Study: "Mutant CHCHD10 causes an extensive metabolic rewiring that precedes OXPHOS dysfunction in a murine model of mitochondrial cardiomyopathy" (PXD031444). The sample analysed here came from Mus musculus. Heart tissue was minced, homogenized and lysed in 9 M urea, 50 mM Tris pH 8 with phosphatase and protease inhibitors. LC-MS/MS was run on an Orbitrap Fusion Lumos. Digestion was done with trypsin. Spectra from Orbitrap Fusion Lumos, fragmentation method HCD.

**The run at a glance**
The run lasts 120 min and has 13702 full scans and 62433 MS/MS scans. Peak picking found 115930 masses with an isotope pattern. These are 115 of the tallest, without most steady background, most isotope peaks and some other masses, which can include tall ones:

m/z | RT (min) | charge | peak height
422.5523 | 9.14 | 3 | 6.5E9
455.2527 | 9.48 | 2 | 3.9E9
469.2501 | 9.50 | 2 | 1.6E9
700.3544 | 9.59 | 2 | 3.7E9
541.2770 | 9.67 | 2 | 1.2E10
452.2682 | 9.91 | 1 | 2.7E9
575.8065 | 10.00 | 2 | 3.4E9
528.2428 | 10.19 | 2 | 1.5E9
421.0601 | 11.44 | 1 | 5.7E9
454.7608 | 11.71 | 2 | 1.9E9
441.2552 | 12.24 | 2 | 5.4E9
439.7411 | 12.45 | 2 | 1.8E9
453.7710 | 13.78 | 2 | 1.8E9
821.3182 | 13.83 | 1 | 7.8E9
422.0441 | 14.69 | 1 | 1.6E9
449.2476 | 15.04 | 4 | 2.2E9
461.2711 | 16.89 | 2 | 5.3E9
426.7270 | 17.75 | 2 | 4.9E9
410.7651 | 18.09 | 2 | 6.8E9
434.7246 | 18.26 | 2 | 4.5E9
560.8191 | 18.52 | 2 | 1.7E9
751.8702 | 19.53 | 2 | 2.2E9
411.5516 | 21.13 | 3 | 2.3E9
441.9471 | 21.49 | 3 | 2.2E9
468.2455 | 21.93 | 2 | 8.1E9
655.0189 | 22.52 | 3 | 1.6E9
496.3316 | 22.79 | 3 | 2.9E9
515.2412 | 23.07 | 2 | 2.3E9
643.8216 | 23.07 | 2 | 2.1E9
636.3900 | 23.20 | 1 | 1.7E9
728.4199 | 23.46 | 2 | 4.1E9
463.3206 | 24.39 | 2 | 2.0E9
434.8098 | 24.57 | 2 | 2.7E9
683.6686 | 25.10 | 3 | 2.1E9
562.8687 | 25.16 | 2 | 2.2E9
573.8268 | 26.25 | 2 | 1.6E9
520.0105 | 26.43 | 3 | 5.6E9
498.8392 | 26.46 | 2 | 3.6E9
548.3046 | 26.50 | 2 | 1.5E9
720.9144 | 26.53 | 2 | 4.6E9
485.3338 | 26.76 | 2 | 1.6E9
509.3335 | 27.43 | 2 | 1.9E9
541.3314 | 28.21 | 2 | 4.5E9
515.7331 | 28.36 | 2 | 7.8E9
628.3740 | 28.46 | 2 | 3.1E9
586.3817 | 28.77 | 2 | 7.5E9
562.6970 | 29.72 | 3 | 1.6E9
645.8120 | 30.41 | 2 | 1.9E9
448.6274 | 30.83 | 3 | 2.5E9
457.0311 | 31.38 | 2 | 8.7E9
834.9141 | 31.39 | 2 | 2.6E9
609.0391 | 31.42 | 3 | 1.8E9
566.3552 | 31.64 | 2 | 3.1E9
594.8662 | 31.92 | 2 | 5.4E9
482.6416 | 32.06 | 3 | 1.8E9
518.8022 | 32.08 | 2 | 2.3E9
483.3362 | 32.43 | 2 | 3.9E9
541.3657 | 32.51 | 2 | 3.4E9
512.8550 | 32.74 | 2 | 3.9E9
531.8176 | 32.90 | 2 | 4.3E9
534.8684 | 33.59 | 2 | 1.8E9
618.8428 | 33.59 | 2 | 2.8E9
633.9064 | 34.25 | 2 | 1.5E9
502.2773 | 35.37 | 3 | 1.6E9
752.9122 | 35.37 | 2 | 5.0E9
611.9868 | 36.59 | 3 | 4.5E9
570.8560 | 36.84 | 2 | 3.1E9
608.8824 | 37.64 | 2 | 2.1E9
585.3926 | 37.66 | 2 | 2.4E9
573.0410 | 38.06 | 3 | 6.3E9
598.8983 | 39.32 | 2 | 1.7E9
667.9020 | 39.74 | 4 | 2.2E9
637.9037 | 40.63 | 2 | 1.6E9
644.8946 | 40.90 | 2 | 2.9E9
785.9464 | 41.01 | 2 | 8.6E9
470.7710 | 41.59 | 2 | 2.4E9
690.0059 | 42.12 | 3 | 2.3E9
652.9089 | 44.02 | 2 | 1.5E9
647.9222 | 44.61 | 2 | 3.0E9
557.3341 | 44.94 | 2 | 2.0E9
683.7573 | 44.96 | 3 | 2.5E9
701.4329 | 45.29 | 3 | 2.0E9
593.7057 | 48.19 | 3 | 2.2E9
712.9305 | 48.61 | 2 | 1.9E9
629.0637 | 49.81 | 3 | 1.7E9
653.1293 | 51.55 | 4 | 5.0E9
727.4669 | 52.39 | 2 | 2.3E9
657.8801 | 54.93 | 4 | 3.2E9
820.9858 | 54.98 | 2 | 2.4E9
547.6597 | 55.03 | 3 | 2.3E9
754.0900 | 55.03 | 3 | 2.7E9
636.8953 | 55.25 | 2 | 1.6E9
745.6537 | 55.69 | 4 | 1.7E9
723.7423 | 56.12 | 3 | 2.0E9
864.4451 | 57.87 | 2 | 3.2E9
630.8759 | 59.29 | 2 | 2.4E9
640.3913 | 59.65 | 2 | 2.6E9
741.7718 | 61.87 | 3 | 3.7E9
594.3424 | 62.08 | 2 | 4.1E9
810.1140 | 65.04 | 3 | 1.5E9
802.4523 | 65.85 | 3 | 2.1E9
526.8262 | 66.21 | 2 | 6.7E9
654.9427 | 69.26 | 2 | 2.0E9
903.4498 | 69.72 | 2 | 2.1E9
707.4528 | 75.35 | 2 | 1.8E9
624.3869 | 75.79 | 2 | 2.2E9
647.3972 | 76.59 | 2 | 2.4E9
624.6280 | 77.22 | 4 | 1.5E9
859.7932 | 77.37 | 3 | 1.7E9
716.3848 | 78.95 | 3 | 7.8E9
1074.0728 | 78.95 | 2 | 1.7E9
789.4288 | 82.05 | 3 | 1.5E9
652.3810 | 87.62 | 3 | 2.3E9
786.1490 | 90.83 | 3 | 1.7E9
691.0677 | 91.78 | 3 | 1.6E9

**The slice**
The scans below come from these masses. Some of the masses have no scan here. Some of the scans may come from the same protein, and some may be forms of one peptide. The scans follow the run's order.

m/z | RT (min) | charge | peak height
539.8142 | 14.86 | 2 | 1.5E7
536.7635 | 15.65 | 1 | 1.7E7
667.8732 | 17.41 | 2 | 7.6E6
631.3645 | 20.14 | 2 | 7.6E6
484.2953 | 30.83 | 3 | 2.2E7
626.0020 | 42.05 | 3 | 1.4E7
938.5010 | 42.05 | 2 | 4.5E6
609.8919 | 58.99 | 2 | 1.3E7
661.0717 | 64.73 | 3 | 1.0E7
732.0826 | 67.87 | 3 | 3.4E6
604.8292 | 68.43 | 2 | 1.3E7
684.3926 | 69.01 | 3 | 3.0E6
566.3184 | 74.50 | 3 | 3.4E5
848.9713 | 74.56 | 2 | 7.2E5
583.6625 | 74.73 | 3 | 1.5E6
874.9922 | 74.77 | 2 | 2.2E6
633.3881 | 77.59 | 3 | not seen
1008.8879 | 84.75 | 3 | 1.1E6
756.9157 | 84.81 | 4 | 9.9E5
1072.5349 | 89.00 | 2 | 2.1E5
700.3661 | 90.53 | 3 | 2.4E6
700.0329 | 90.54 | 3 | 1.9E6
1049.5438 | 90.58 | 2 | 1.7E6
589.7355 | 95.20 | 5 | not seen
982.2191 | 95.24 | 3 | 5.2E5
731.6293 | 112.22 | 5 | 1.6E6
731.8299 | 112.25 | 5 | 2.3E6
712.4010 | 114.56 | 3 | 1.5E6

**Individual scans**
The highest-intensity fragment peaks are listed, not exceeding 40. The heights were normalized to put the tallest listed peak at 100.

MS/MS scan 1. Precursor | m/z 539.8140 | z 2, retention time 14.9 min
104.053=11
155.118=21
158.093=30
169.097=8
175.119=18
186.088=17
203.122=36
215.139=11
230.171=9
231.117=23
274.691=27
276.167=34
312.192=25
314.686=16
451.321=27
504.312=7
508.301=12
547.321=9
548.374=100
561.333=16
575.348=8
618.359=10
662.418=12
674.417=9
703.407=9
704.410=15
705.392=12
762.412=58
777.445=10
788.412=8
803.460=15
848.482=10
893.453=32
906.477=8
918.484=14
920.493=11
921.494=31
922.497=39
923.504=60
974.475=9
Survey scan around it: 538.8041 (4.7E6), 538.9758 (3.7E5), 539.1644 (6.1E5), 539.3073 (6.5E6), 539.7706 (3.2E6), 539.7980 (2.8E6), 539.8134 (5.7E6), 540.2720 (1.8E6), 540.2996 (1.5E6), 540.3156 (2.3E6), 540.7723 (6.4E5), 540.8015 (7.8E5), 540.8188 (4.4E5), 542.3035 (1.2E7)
Call: (tmtpro)-GAQIETR (90%)
From: Ankyrin-1 (Ank1, Q02357)
Annotated peaks:
ion	m/z
y1-NH3+	158.09
y1+	175.12
y2+	276.17
b3+	561.33
b4+	674.42
b5+	803.46

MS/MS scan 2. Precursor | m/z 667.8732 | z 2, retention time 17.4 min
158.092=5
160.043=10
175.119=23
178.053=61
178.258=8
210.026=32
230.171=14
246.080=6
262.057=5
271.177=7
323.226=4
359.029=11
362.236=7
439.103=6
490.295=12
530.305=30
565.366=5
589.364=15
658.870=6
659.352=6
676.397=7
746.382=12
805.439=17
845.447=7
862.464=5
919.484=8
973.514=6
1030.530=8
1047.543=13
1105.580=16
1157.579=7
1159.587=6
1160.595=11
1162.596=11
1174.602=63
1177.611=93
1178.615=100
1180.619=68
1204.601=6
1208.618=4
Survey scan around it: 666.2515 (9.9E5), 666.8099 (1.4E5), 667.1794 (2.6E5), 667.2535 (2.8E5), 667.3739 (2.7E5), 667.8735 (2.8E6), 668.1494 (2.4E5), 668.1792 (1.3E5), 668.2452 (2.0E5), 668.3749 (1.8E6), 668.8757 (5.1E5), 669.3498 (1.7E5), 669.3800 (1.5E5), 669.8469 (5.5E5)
Call: (tmtpro)-GQVSEGGQLR (99%)
From: Sorting nexin-27 (Snx27, Q3UHD6)
Annotated peaks:
ion	m/z
y1-NH3+	158.09
y1+	175.12
y2-NH3+	271.18
b1+	362.24
b2+	490.30
y5+	530.31
b3+	589.36
prec-H2O++	658.87
y6+	659.35
b4+	676.40
y7+	746.38
b5+	805.44
y8+	845.45
b6+	862.46
b7+	919.48
y9+	973.51
b8+	1047.54

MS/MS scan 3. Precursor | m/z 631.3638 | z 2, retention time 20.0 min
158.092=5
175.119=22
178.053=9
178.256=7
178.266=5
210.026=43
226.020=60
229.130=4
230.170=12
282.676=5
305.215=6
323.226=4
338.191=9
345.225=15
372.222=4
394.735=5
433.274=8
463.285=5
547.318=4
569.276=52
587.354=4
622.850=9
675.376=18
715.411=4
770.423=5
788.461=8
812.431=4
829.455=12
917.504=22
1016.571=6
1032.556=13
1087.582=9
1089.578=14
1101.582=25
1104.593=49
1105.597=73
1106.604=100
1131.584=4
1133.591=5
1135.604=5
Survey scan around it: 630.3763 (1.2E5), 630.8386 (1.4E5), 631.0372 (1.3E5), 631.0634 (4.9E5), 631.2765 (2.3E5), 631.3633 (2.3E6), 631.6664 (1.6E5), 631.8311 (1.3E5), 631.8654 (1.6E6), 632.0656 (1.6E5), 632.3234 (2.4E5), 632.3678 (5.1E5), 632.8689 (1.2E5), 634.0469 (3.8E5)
Call: (tmtpro)-QNQIEVAR (99%)
From: Ankyrin-1 (Ank1, Q02357)
Annotated peaks:
ion	m/z
y1-NH3+	158.09
y1+	175.12
y2-NH3+	229.13
whole tag	305.22
y3+	345.23
b1+	433.27
b2+	547.32
y5+	587.35
prec-NH3++	622.85
b3+	675.38
y6+	715.41
b4+	788.46
y7-NH3+	812.43
y7+	829.46
b5+	917.50
b6+	1016.57

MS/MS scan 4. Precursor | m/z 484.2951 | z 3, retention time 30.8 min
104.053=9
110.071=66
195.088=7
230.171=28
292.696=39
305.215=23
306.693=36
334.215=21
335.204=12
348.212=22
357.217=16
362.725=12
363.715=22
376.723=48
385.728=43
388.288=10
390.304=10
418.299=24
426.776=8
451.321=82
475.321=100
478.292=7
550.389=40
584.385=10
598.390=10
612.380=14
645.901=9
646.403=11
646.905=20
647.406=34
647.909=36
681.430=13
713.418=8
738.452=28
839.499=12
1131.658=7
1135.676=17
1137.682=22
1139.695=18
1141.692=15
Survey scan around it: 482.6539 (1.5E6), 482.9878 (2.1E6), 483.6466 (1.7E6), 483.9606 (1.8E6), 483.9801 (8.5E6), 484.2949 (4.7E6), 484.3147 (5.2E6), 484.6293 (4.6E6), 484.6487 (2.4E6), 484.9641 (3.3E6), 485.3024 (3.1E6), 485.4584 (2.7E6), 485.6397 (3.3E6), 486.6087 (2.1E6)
Call: (tmtpro)-IGHTGMVK(tmtpro) (99%)
From: Ankyrin-1 (Ank1, Q02357)
Annotated peaks:
ion	m/z
imm. M	104.05
imm. H	110.07
int. GH	195.09
whole tag	305.22
b3++	306.69
b4-H2O++	348.21
b4++	357.22
b5-H2O++	376.72
b5++	385.73
a1+	390.30
b1+	418.30
y1+	451.32
b2+	475.32
prec-H2O+++	478.29
y2+	550.39
a3+	584.39
b3+	612.38
y3+	681.43
y4+	738.45
y5+	839.50

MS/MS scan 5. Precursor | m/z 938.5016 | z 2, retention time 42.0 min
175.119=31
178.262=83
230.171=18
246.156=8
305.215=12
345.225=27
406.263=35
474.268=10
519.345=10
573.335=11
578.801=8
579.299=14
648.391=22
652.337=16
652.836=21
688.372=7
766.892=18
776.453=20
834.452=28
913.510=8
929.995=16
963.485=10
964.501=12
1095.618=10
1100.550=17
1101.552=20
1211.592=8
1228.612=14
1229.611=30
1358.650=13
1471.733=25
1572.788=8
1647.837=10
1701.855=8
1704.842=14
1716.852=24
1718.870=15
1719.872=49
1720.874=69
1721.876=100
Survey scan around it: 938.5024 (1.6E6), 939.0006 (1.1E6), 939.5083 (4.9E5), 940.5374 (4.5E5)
Call: (tmtpro)-TLEQHENFVEVAR (99%)
From: Ankyrin-1 (Ank1, Q02357)
Annotated peaks:
ion	m/z
y1+	175.12
y2+	246.16
whole tag	305.22
y3+	345.23
b1+	406.26
y4+	474.27
b2+	519.35
y5+	573.34
b7++	578.80
b3+	648.39
b8++	652.34
b8++ 13C	652.84
b4+	776.45
y7+	834.45
b5+	913.51
prec-NH3++	930.00
y8+	963.49
y9+	1100.55
y9+ 13C	1101.55
y10-NH3+	1211.59
y10+	1228.61
b12+	1701.86

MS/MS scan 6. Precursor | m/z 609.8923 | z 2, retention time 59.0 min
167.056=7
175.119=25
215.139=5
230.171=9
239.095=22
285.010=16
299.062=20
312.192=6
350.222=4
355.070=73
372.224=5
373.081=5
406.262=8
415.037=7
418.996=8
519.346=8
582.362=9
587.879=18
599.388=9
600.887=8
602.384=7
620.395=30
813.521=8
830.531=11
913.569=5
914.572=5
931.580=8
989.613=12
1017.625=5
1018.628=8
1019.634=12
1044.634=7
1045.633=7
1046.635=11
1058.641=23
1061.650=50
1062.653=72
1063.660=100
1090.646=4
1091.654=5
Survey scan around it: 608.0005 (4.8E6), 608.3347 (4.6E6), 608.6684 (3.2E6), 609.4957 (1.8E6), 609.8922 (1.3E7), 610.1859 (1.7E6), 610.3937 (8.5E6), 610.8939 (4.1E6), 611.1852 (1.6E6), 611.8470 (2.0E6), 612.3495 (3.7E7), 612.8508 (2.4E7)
Call: (tmtpro)-TLTPLTLR (99%)
From: Ankyrin-1 (Ank1, Q02357)
Annotated peaks:
ion	m/z
y1+	175.12
int. LTP	312.19
y3-NH3+	372.22
b1+	406.26
b2+	519.35
y5-NH3+	582.36
y5+	599.39
prec-H2O++	600.89
b3-H2O+	602.38
b3+	620.40
y7+	813.52
b5+	830.53
b6-H2O+	913.57
b6-H2O+ 13C	914.57
b6+	931.58

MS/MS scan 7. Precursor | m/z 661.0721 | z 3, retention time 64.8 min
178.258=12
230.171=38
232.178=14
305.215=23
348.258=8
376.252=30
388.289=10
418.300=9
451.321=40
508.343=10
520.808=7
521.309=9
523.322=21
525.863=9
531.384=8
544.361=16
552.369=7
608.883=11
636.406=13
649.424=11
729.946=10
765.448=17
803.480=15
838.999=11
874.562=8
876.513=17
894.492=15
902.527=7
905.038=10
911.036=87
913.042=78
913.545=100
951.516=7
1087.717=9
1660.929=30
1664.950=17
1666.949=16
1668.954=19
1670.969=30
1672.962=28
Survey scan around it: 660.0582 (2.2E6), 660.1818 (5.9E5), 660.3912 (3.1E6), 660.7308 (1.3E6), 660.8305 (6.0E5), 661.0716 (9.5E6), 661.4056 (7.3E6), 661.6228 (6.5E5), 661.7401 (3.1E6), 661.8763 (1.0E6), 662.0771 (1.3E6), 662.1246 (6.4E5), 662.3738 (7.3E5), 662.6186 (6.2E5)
Call: (tmtpro)-AFLEEGFK(tmtpro)K(tmtpro) (99%)
From: Guanylate-binding protein 6 (Gbp6, A0A0G2JDV3)
Annotated peaks:
ion	m/z
whole tag	305.22
a1+	348.26
b1+	376.25
y1+	451.32
b2+	523.32
y4++	544.36
y5++	608.88
b3+	636.41
y7++	729.95
b4+	765.45
y8++	803.48
b5+	894.49
b6+	951.52
y4+	1087.72

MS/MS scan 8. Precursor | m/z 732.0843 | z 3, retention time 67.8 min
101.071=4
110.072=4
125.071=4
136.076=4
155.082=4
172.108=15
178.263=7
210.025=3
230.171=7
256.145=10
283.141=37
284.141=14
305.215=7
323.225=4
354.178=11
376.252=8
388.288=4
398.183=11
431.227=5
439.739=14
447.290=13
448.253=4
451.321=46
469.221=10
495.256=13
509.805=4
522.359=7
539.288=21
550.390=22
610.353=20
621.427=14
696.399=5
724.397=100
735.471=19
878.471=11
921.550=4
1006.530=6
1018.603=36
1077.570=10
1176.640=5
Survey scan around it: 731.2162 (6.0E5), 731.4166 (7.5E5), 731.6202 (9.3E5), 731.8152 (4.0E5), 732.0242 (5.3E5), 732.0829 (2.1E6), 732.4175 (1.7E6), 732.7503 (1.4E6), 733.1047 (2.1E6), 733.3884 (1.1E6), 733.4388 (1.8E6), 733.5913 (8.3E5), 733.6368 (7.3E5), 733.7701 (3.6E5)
Call: (tmtpro)-AAYNPGQAVPWNAVK(tmtpro) (99%)
From: Cell cycle and apoptosis regulator protein 2 (Ccar2, Q8VDP4)
Annotated peaks:
ion	m/z
imm. Q	101.07
imm. Y	136.08
int. PG	155.08
int. PW-CO	256.15
int. PGQ	283.14
int. PW	284.14
whole tag	305.22
int. PGQA	354.18
b1+	376.25
int. PWN	398.18
b2+	447.29
y1+	451.32
int. PWNA	469.22
y6++	509.81
y2+	550.39
b3+	610.35
y3+	621.43
a4+	696.40
b4+	724.40
y4+	735.47
b6+	878.47
y5+	921.55
b7+	1006.53
y6+	1018.60
b8+	1077.57
b9+	1176.64

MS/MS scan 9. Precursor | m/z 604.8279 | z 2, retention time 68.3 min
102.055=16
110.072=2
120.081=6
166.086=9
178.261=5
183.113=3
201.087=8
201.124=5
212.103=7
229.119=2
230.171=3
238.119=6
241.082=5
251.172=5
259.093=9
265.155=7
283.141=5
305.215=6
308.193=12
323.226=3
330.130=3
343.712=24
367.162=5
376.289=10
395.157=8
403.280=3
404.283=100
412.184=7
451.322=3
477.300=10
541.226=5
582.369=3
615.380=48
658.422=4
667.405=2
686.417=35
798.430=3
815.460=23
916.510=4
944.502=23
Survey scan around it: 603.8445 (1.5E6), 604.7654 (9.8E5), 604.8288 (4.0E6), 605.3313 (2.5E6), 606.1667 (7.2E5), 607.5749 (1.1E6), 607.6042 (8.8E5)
Call: (tmtpro)-VPNAEEVF (99%)
From: Threonine--tRNA ligase, mitochondrial (Tars2, Q3UQ84)
Annotated peaks:
ion	m/z
imm. E	102.06
imm. F	120.08
y1+	166.09
int. AE	201.09
int. EV-CO	201.12
int. PN	212.10
int. EV	229.12
int. EE-H2O	241.08
int. EE	259.09
y2+	265.16
int. PNA	283.14
whole tag	305.22
int. AEE	330.13
a1+	376.29
b1+	404.28
int. PNAE	412.18
int. PNAEE	541.23
b3+	615.38
a4+	658.42
b4+	686.42
b5-NH3+	798.43
b5+	815.46
a6+	916.51
b6+	944.50

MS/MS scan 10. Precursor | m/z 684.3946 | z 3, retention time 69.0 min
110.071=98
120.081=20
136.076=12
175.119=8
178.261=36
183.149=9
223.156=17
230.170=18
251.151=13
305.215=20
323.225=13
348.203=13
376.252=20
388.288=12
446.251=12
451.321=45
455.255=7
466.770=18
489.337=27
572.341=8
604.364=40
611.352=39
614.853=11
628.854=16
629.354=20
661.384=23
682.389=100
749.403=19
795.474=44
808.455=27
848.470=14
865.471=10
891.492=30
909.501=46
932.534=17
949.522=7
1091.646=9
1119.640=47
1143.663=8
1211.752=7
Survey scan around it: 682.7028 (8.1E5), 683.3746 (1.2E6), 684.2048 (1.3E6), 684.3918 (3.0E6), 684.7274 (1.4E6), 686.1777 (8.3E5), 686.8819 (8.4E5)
Call: (tmtpro)-ALN(deam)GFTPLHIAC(cam)K(tmtpro) (99%)
From: Ankyrin-1 (Ank1, Q02357) (or a close relative)
Annotated peaks:
ion	m/z
imm. H	110.07
imm. F	120.08
int. LH-CO	223.16
int. LH	251.15
whole tag	305.22
int. PLH	348.20
b1+	376.25
y1+	451.32
y5++	466.77
b2+	489.34
b3+	604.36
y2+	611.35
b9++	628.85
b9++ 13C	629.35
b4+	661.38
y3+	682.39
y4+	795.47
b5+	808.46
b6-H2O+	891.49
b6+	909.50
y5+	932.53
a8+	1091.65
b8+	1119.64

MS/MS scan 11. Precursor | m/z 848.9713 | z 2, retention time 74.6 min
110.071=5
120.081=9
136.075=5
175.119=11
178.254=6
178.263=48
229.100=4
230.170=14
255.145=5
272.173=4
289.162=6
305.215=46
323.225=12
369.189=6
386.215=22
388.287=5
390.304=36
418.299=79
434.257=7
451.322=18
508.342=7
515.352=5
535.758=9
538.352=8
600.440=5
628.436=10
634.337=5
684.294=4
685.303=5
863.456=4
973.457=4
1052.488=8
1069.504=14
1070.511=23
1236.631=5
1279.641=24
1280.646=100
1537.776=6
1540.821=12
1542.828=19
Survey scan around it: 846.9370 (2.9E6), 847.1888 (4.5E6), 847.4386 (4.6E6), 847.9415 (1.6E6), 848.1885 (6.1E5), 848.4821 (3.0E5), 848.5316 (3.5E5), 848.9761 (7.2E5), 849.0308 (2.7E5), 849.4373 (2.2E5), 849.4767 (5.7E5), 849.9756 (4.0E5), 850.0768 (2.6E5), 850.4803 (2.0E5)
Call: (tmtpro)-IPLPPSWTDNPR (99%)
From: Ankyrin-1 (Ank1, Q02357)
Annotated peaks:
ion	m/z
y1+	175.12
y2-NH3+	255.15
y2+	272.17
whole tag	305.22
y3-NH3+	369.19
y3+	386.22
a1+	390.30
b1+	418.30
b2+	515.35
a3+	600.44
b3+	628.44
y9-NH3+	1052.49
y9+	1069.50
y11+	1279.64

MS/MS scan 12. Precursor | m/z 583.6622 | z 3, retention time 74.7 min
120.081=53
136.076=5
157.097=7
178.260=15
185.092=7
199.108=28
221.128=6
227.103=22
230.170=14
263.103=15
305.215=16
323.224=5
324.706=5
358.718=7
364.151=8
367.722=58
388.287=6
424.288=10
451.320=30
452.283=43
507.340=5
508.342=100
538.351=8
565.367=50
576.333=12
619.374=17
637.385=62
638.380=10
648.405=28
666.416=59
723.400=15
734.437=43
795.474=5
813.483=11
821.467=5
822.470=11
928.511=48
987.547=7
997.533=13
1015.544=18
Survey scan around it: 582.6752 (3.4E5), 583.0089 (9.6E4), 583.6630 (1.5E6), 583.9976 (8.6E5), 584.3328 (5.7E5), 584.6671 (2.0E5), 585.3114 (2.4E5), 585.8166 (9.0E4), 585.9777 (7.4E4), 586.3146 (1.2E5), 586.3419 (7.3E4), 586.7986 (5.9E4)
Call: (tmtpro)-FLTFDSPEGK(tmtpro) (99%)
From: Threonine--tRNA ligase, mitochondrial (Tars2, Q3UQ84)
Annotated peaks:
ion	m/z
imm. F	120.08
int. SP-CO	157.10
int. SP	185.09
int. PE-CO	199.11
int. PE	227.10
int. FD	263.10
whole tag	305.22
y4-H2O++	358.72
int. TFD	364.15
y4++	367.72
a1+	424.29
y1+	451.32
b1+	452.28
y2+	508.34
b2+	565.37
y3-H2O+	619.37
y3+	637.39
b3-H2O+	648.41
b3+	666.42
y4+	734.44
b4-H2O+	795.47
b4+	813.48
y5+	821.47
b5+	928.51
a6+	987.55
b6-H2O+	997.53
b6+	1015.54

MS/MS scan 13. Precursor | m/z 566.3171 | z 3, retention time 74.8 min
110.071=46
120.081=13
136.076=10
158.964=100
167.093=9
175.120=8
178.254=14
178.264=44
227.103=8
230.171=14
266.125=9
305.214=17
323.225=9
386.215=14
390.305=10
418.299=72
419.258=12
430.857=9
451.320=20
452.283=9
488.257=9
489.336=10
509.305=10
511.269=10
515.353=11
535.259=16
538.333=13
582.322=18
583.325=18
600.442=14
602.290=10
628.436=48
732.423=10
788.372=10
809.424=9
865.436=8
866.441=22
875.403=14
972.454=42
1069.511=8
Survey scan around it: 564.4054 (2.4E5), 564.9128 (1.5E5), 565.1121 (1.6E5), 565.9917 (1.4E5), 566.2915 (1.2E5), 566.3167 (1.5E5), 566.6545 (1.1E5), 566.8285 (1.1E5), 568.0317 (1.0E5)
Same neutral mass as scan 11, in a different charge state and at about the same time. The peaks in common include scan 11's b1+, b2+, b3+, y1+, y3+ and y9+.
Call: (tmtpro)-IPLPPSWTDNPR (99%)
From: Ankyrin-1 (Ank1, Q02357)
Annotated peaks:
ion	m/z
y1+	175.12
whole tag	305.21
y3+	386.22
a1+	390.31
b1+	418.30
b2+	515.35
y9++	535.26
a3+	600.44
y5+	602.29
b3+	628.44
y6+	788.37
y7+	875.40
y8+	972.45
y9+	1069.51

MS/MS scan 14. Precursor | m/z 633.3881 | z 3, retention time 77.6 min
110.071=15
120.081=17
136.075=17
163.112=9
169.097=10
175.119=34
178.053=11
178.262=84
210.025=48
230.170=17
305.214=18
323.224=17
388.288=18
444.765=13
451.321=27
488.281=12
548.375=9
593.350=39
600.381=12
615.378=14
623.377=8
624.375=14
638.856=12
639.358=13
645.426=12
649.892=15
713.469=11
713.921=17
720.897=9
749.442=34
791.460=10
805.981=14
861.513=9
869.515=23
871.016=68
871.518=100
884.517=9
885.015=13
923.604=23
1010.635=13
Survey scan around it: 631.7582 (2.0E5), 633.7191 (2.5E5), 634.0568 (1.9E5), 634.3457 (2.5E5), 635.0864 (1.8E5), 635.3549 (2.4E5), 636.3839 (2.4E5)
Call: (tmtpro)-RLQGESPLLQALIR (99%)
From: Nuclear receptor-interacting protein 2 (Nrip2, Q9JHR9)
Annotated peaks:
ion	m/z
y1+	175.12
whole tag	305.21
b5++	444.77
b6++	488.28
b8++	593.35
y5+	600.38
b9++	649.89
y6+	713.47
b10++	713.92
b11++	749.44
b12++	805.98
y8+	923.60
y9+	1010.64

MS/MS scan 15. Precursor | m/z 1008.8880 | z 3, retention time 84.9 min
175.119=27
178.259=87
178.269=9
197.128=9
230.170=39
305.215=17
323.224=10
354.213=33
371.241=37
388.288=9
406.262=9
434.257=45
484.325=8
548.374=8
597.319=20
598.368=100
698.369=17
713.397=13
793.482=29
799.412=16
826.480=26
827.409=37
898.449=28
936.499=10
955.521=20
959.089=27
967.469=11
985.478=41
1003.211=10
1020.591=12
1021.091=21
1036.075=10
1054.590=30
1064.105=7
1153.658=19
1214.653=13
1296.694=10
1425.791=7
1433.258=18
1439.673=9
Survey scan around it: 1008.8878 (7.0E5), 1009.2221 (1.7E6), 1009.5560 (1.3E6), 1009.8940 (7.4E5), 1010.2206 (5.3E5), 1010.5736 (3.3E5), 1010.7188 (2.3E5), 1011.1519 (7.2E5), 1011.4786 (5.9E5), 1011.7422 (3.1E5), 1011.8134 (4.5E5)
Call: (tmtpro)-EYTEASPLEDK(tmtpro)VVELDNIPVR (99%)
From: Intermembrane lipid transfer protein VPS13A (Vps13a, Q5H8C4)
Annotated peaks:
ion	m/z
y1+	175.12
int. PV	197.13
whole tag	305.22
y3-NH3+	354.21
y3+	371.24
a1+	406.26
b1+	434.26
y4+	484.33
b2+	597.32
y5+	598.37
b3+	698.37
y6+	713.40
y11++	793.48
a4+	799.41
y7+	826.48
b4+	827.41
b5+	898.45
b11++	936.50
y8+	955.52
b6-H2O+	967.47
b6+	985.48
prec-NH3+++	1003.21
y15++	1020.59
y15++ 13C	1021.09
y9+	1054.59
y16++	1064.11
y10+	1153.66

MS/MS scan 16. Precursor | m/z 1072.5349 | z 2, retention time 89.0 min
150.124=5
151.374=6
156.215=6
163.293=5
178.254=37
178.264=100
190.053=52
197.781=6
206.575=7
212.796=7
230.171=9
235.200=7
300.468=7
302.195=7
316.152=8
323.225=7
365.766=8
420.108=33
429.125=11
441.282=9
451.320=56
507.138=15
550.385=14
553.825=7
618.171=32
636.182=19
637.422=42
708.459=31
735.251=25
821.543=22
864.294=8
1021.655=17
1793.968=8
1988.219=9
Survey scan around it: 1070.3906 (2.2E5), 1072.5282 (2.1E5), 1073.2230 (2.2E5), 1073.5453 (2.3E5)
Call: (ac)-M(ox)DDSEVESTASILASVK(tmtpro) (99%)
From: Catenin delta-1 (Ctnnd1, P30999)
Annotated peaks:
ion	m/z
b1+	190.05
int. SEV	316.15
b3+	420.11
y1+	451.32
b4+	507.14
y2+	550.39
b5-H2O+	618.17
b5+	636.18
y3+	637.42
y4+	708.46
b6+	735.25
y5+	821.54
b7+	864.29
y7+	1021.66

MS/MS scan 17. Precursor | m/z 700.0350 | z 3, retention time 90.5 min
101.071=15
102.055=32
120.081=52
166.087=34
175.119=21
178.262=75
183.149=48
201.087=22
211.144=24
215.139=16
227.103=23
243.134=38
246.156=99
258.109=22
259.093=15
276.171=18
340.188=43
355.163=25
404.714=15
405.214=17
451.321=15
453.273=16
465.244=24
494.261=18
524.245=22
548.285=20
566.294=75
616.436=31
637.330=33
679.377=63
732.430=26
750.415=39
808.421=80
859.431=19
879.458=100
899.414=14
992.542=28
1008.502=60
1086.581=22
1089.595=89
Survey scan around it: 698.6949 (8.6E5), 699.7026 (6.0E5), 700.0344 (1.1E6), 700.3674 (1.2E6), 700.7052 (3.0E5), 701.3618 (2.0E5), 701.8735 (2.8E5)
Call: (tmtpro)-C(cam)TIEAEPLEIIYDAR via the M+1 peak (99%)
From: Intermembrane lipid transfer protein VPS13A (Vps13a, Q5H8C4)
Annotated peaks:
ion	m/z
imm. E	102.06
y1+	175.12
int. PL-CO	183.15
int. EA	201.09
int. PL	211.14
int. TI	215.14
int. EP	227.10
int. IE	243.13
y2+	246.16
int. EPL	340.19
int. PLEI	453.27
b1+	465.24
y4+	524.25
b2-H2O+	548.29
b2+	566.29
y5+	637.33
b3+	679.38
y6+	750.42
b4+	808.42
b5+	879.46
y8+	992.54
b6+	1008.50
y9+	1089.60

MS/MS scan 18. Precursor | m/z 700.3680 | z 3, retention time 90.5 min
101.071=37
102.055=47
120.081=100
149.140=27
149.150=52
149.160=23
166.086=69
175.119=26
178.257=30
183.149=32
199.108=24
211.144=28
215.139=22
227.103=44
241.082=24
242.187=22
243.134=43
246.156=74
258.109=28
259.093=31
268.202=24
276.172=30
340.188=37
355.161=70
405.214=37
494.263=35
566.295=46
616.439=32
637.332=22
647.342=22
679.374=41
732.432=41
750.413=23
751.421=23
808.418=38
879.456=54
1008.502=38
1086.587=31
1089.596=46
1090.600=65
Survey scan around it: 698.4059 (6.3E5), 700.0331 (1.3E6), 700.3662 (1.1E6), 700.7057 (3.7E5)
Call: (tmtpro)-C(cam)TIEAEPLEIIYDAR via the M+2 peak (99%)
From: Intermembrane lipid transfer protein VPS13A (Vps13a, Q5H8C4)
Annotated peaks:
ion	m/z
imm. E	102.06
y1+	175.12
y2+	246.16
int. EPL	340.19
b2+	566.30
y5+	637.33
b3+	679.37
y6+	750.41
y6+ 13C	751.42
b4+	808.42
b5+	879.46
b6+	1008.50
y9+	1089.60
y9+ 13C	1090.60

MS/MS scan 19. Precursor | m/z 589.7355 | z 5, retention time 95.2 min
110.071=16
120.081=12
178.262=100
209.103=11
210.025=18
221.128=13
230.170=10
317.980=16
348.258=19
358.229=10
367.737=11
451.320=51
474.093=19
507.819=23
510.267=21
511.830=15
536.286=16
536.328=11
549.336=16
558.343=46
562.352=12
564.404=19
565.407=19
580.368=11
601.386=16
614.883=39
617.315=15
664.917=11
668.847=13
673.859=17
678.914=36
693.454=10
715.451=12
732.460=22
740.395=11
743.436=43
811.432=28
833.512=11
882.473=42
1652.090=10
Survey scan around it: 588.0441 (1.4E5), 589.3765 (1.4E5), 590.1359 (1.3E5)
Call: (tmtpro)-LRLPTETLQELLDVHAAC(cam)EK(tmtpro) (99%)
From: Guanylate-binding protein 6 (Gbp6, A0A0G2JDV3)
Annotated peaks:
ion	m/z
imm. H	110.07
int. HA	209.10
y1+	451.32
b6++	507.82
y6++	510.27
b7-H2O++	549.34
b7++	558.34
y2-H2O+	562.35
y2+	580.37
b8++	614.88
y8++	617.32
y9++	673.86
b9++	678.91
y3+	740.40
b10++	743.44
y4+	811.43
y5+	882.47

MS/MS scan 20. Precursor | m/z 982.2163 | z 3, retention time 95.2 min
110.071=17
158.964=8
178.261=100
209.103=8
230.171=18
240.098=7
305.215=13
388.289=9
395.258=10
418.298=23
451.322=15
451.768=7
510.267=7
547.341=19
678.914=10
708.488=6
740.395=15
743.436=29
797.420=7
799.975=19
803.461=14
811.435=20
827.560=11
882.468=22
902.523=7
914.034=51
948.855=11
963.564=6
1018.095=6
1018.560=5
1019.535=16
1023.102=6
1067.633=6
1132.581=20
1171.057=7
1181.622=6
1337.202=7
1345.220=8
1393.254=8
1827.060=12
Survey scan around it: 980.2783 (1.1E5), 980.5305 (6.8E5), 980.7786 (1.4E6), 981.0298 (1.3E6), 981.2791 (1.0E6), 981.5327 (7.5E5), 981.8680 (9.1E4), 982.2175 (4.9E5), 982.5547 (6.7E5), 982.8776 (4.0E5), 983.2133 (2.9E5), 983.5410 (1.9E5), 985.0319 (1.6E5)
Same neutral mass as scan 19, at another charge and at about the same time. Recurring here: that scan's b9++, b10++, y1+, y3+, y4+, y5+ and y6++.
Call: (tmtpro)-LRLPTETLQELLDVHAAC(cam)EK(tmtpro) (90%)
From: Guanylate-binding protein 6 (Gbp6, A0A0G2JDV3)
Annotated peaks:
ion	m/z
imm. H	110.07
int. HA	209.10
whole tag	305.22
b1+	418.30
y1+	451.32
y6++	510.27
b9++	678.91
y3+	740.40
b10++	743.44
b11++	799.98
y4+	811.44
y5+	882.47
b13++	914.03
b14++	963.56
y6+	1019.54
b15-H2O++	1023.10
b13+	1827.06

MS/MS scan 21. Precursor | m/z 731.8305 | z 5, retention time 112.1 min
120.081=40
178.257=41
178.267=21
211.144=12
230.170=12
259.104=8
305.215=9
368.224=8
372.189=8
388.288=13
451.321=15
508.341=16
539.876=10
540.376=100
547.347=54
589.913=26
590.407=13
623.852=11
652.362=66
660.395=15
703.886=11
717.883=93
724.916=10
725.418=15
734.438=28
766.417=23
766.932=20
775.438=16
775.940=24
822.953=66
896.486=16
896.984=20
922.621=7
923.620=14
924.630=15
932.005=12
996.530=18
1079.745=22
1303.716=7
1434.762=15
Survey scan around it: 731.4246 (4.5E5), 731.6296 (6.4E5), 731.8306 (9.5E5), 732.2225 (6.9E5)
Call: (tmtpro)-SRDIEVLEGMPLFAELSGNLVPVK(tmtpro)K(tmtpro) via the M+1 peak (85%) / something unlisted (15%)
From: Ankyrin-1 (Ank1, Q02357)
Annotated peaks:
ion	m/z
imm. F	120.08
int. PL	211.14
int. SGN	259.10
whole tag	305.22
int. LSGN	372.19
y1+	451.32
y4++	540.38
y5++	589.91
b8++	623.85
b9++	652.36
b10++	717.88
b11++	766.42
b12++	822.95
b13++	896.49
b13++ 13C	896.98
b14++	932.01
b15++	996.53
y4+	1079.75
b9+	1303.72
b10+	1434.76

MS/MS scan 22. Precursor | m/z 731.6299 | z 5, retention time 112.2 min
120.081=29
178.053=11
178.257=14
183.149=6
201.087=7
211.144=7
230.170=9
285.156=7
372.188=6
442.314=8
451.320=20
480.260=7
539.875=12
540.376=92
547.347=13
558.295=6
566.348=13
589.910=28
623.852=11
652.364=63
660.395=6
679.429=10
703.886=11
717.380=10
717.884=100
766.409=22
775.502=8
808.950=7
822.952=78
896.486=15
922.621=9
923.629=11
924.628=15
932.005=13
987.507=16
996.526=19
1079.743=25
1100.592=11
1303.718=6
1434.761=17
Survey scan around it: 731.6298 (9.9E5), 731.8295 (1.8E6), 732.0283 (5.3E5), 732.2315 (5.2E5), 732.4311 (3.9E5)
Call: (tmtpro)-SRDIEVLEGMPLFAELSGNLVPVK(tmtpro)K(tmtpro) (99%)
From: Ankyrin-1 (Ank1, Q02357)
Annotated peaks:
ion	m/z
imm. F	120.08
int. PL-CO	183.15
int. AE	201.09
int. PL	211.14
int. GNL	285.16
int. LSGN	372.19
y2++	442.31
y1+	451.32
y4++	540.38
int. PLFAE	558.30
y5++	589.91
b8++	623.85
b9++	652.36
b10++	717.88
b11++	766.41
y9++	775.50
b12++	822.95
b13++	896.49
b14++	932.01
b15++	996.53
y4+	1079.74
b9+	1303.72
b10+	1434.76

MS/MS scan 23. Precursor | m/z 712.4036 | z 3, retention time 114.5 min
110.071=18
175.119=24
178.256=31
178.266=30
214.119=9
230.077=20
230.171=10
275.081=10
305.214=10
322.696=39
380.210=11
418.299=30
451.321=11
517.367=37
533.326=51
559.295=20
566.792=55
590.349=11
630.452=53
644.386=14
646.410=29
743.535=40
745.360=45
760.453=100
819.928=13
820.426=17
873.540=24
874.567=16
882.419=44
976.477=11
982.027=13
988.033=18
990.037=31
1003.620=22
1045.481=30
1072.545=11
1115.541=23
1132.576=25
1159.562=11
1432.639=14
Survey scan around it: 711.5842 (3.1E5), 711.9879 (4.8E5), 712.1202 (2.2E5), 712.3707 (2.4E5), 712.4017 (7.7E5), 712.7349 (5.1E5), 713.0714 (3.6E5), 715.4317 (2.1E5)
Call: (tmtpro)-LVILMEPFEDALRER (99%)
From: Long-chain-fatty-acid--CoA ligase 6 (Acsl6, Q91WC3)
Annotated peaks:
ion	m/z
y1+	175.12
whole tag	305.21
y5++	322.70
y6++	380.21
b1+	418.30
b2+	517.37
y9++	566.79
b3+	630.45
y5+	644.39
b4+	743.54
b6+	1003.62
y9-NH3+	1115.54
y9+	1132.58
Another precursor seems to contribute: (tmtpro)-LDINLLDNVVNC(cam)LYHGEGAQQR/4 at m/z 712.12, with b2+ 533.33, y5+ 559.30, b3+ 646.41, y7+ 745.36, b4+ 760.45, b5+ 873.54, y8+ 882.42, y9+ 1045.48, y12+ 1432.64

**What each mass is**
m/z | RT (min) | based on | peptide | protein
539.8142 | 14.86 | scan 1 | (tmtpro)-GAQIETR | Ank1
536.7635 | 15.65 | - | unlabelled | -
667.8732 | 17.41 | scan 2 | (tmtpro)-GQVSEGGQLR | Snx27
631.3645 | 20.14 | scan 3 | (tmtpro)-QNQIEVAR | Ank1
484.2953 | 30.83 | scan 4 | (tmtpro)-IGHTGMVK(tmtpro) | Ank1
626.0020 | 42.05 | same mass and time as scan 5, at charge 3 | (tmtpro)-TLEQHENFVEVAR | Ank1
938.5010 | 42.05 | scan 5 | (tmtpro)-TLEQHENFVEVAR | Ank1
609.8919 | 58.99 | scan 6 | (tmtpro)-TLTPLTLR | Ank1
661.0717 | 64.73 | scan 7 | (tmtpro)-AFLEEGFK(tmtpro)K(tmtpro) | Gbp6
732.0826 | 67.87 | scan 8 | (tmtpro)-AAYNPGQAVPWNAVK(tmtpro) | Ccar2
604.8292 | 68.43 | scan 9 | (tmtpro)-VPNAEEVF | Tars2
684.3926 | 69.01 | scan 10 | (tmtpro)-ALN(deam)GFTPLHIAC(cam)K(tmtpro) | Ank1 (or a close relative)
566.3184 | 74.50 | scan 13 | (tmtpro)-IPLPPSWTDNPR | Ank1
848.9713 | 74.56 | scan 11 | (tmtpro)-IPLPPSWTDNPR | Ank1
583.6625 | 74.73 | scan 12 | (tmtpro)-FLTFDSPEGK(tmtpro) | Tars2
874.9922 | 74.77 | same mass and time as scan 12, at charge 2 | (tmtpro)-FLTFDSPEGK(tmtpro) | Tars2
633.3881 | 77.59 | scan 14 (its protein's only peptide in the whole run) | (tmtpro)-RLQGESPLLQALIR | Nrip2 (rests on one peptide)
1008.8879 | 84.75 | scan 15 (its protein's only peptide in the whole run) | (tmtpro)-EYTEASPLEDK(tmtpro)VVELDNIPVR | Vps13a (rests on one peptide)
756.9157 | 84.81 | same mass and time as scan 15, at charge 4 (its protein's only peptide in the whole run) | (tmtpro)-EYTEASPLEDK(tmtpro)VVELDNIPVR | Vps13a (rests on one peptide)
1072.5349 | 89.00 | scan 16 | (ac)-M(ox)DDSEVESTASILASVK(tmtpro) | Ctnnd1
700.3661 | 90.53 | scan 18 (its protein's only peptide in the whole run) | (tmtpro)-C(cam)TIEAEPLEIIYDAR via the M+2 peak | Vps13a (rests on one peptide)
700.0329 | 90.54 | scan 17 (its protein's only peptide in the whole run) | (tmtpro)-C(cam)TIEAEPLEIIYDAR via the M+1 peak | Vps13a (rests on one peptide)
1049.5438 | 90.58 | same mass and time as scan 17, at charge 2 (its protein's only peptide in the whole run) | (tmtpro)-C(cam)TIEAEPLEIIYDAR via the M+1 peak | Vps13a (rests on one peptide)
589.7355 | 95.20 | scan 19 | (tmtpro)-LRLPTETLQELLDVHAAC(cam)EK(tmtpro) | Gbp6
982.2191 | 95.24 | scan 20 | (tmtpro)-LRLPTETLQELLDVHAAC(cam)EK(tmtpro) | Gbp6
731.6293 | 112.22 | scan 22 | (tmtpro)-SRDIEVLEGMPLFAELSGNLVPVK(tmtpro)K(tmtpro) | Ank1
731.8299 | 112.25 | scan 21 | (tmtpro)-SRDIEVLEGMPLFAELSGNLVPVK(tmtpro)K(tmtpro) via the M+1 peak | Ank1
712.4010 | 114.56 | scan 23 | (tmtpro)-LVILMEPFEDALRER | Acsl6

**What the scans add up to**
- Scans 1, 3, 4, 5, 6, 10, 11, 13, 21 and 22: 8 peptides of Ankyrin-1 (Ank1, Q02357). These scans cover residues 258-264, 364-376, 476-483, 608-615, 1145-1156, 1265-1302 and 1374-1381 of its 1862 residues. 1 of the peptides could also come from a close relative.
- Scans 7, 19 and 20: 2 peptides of Guanylate-binding protein 6 (Gbp6, A0A0G2JDV3). These scans cover residues 340-359 and 554-562 of its 611 residues.
- Scans 9 and 12: 2 peptides of Threonine--tRNA ligase, mitochondrial (Tars2, Q3UQ84). These scans cover residues 124-133 and 716-723 of its 723 residues.
- Scans 15, 17 and 18: 2 peptides of Intermembrane lipid transfer protein VPS13A (Vps13a, Q5H8C4). These scans cover residues 580-594 and 2576-2596 of its 3166 residues.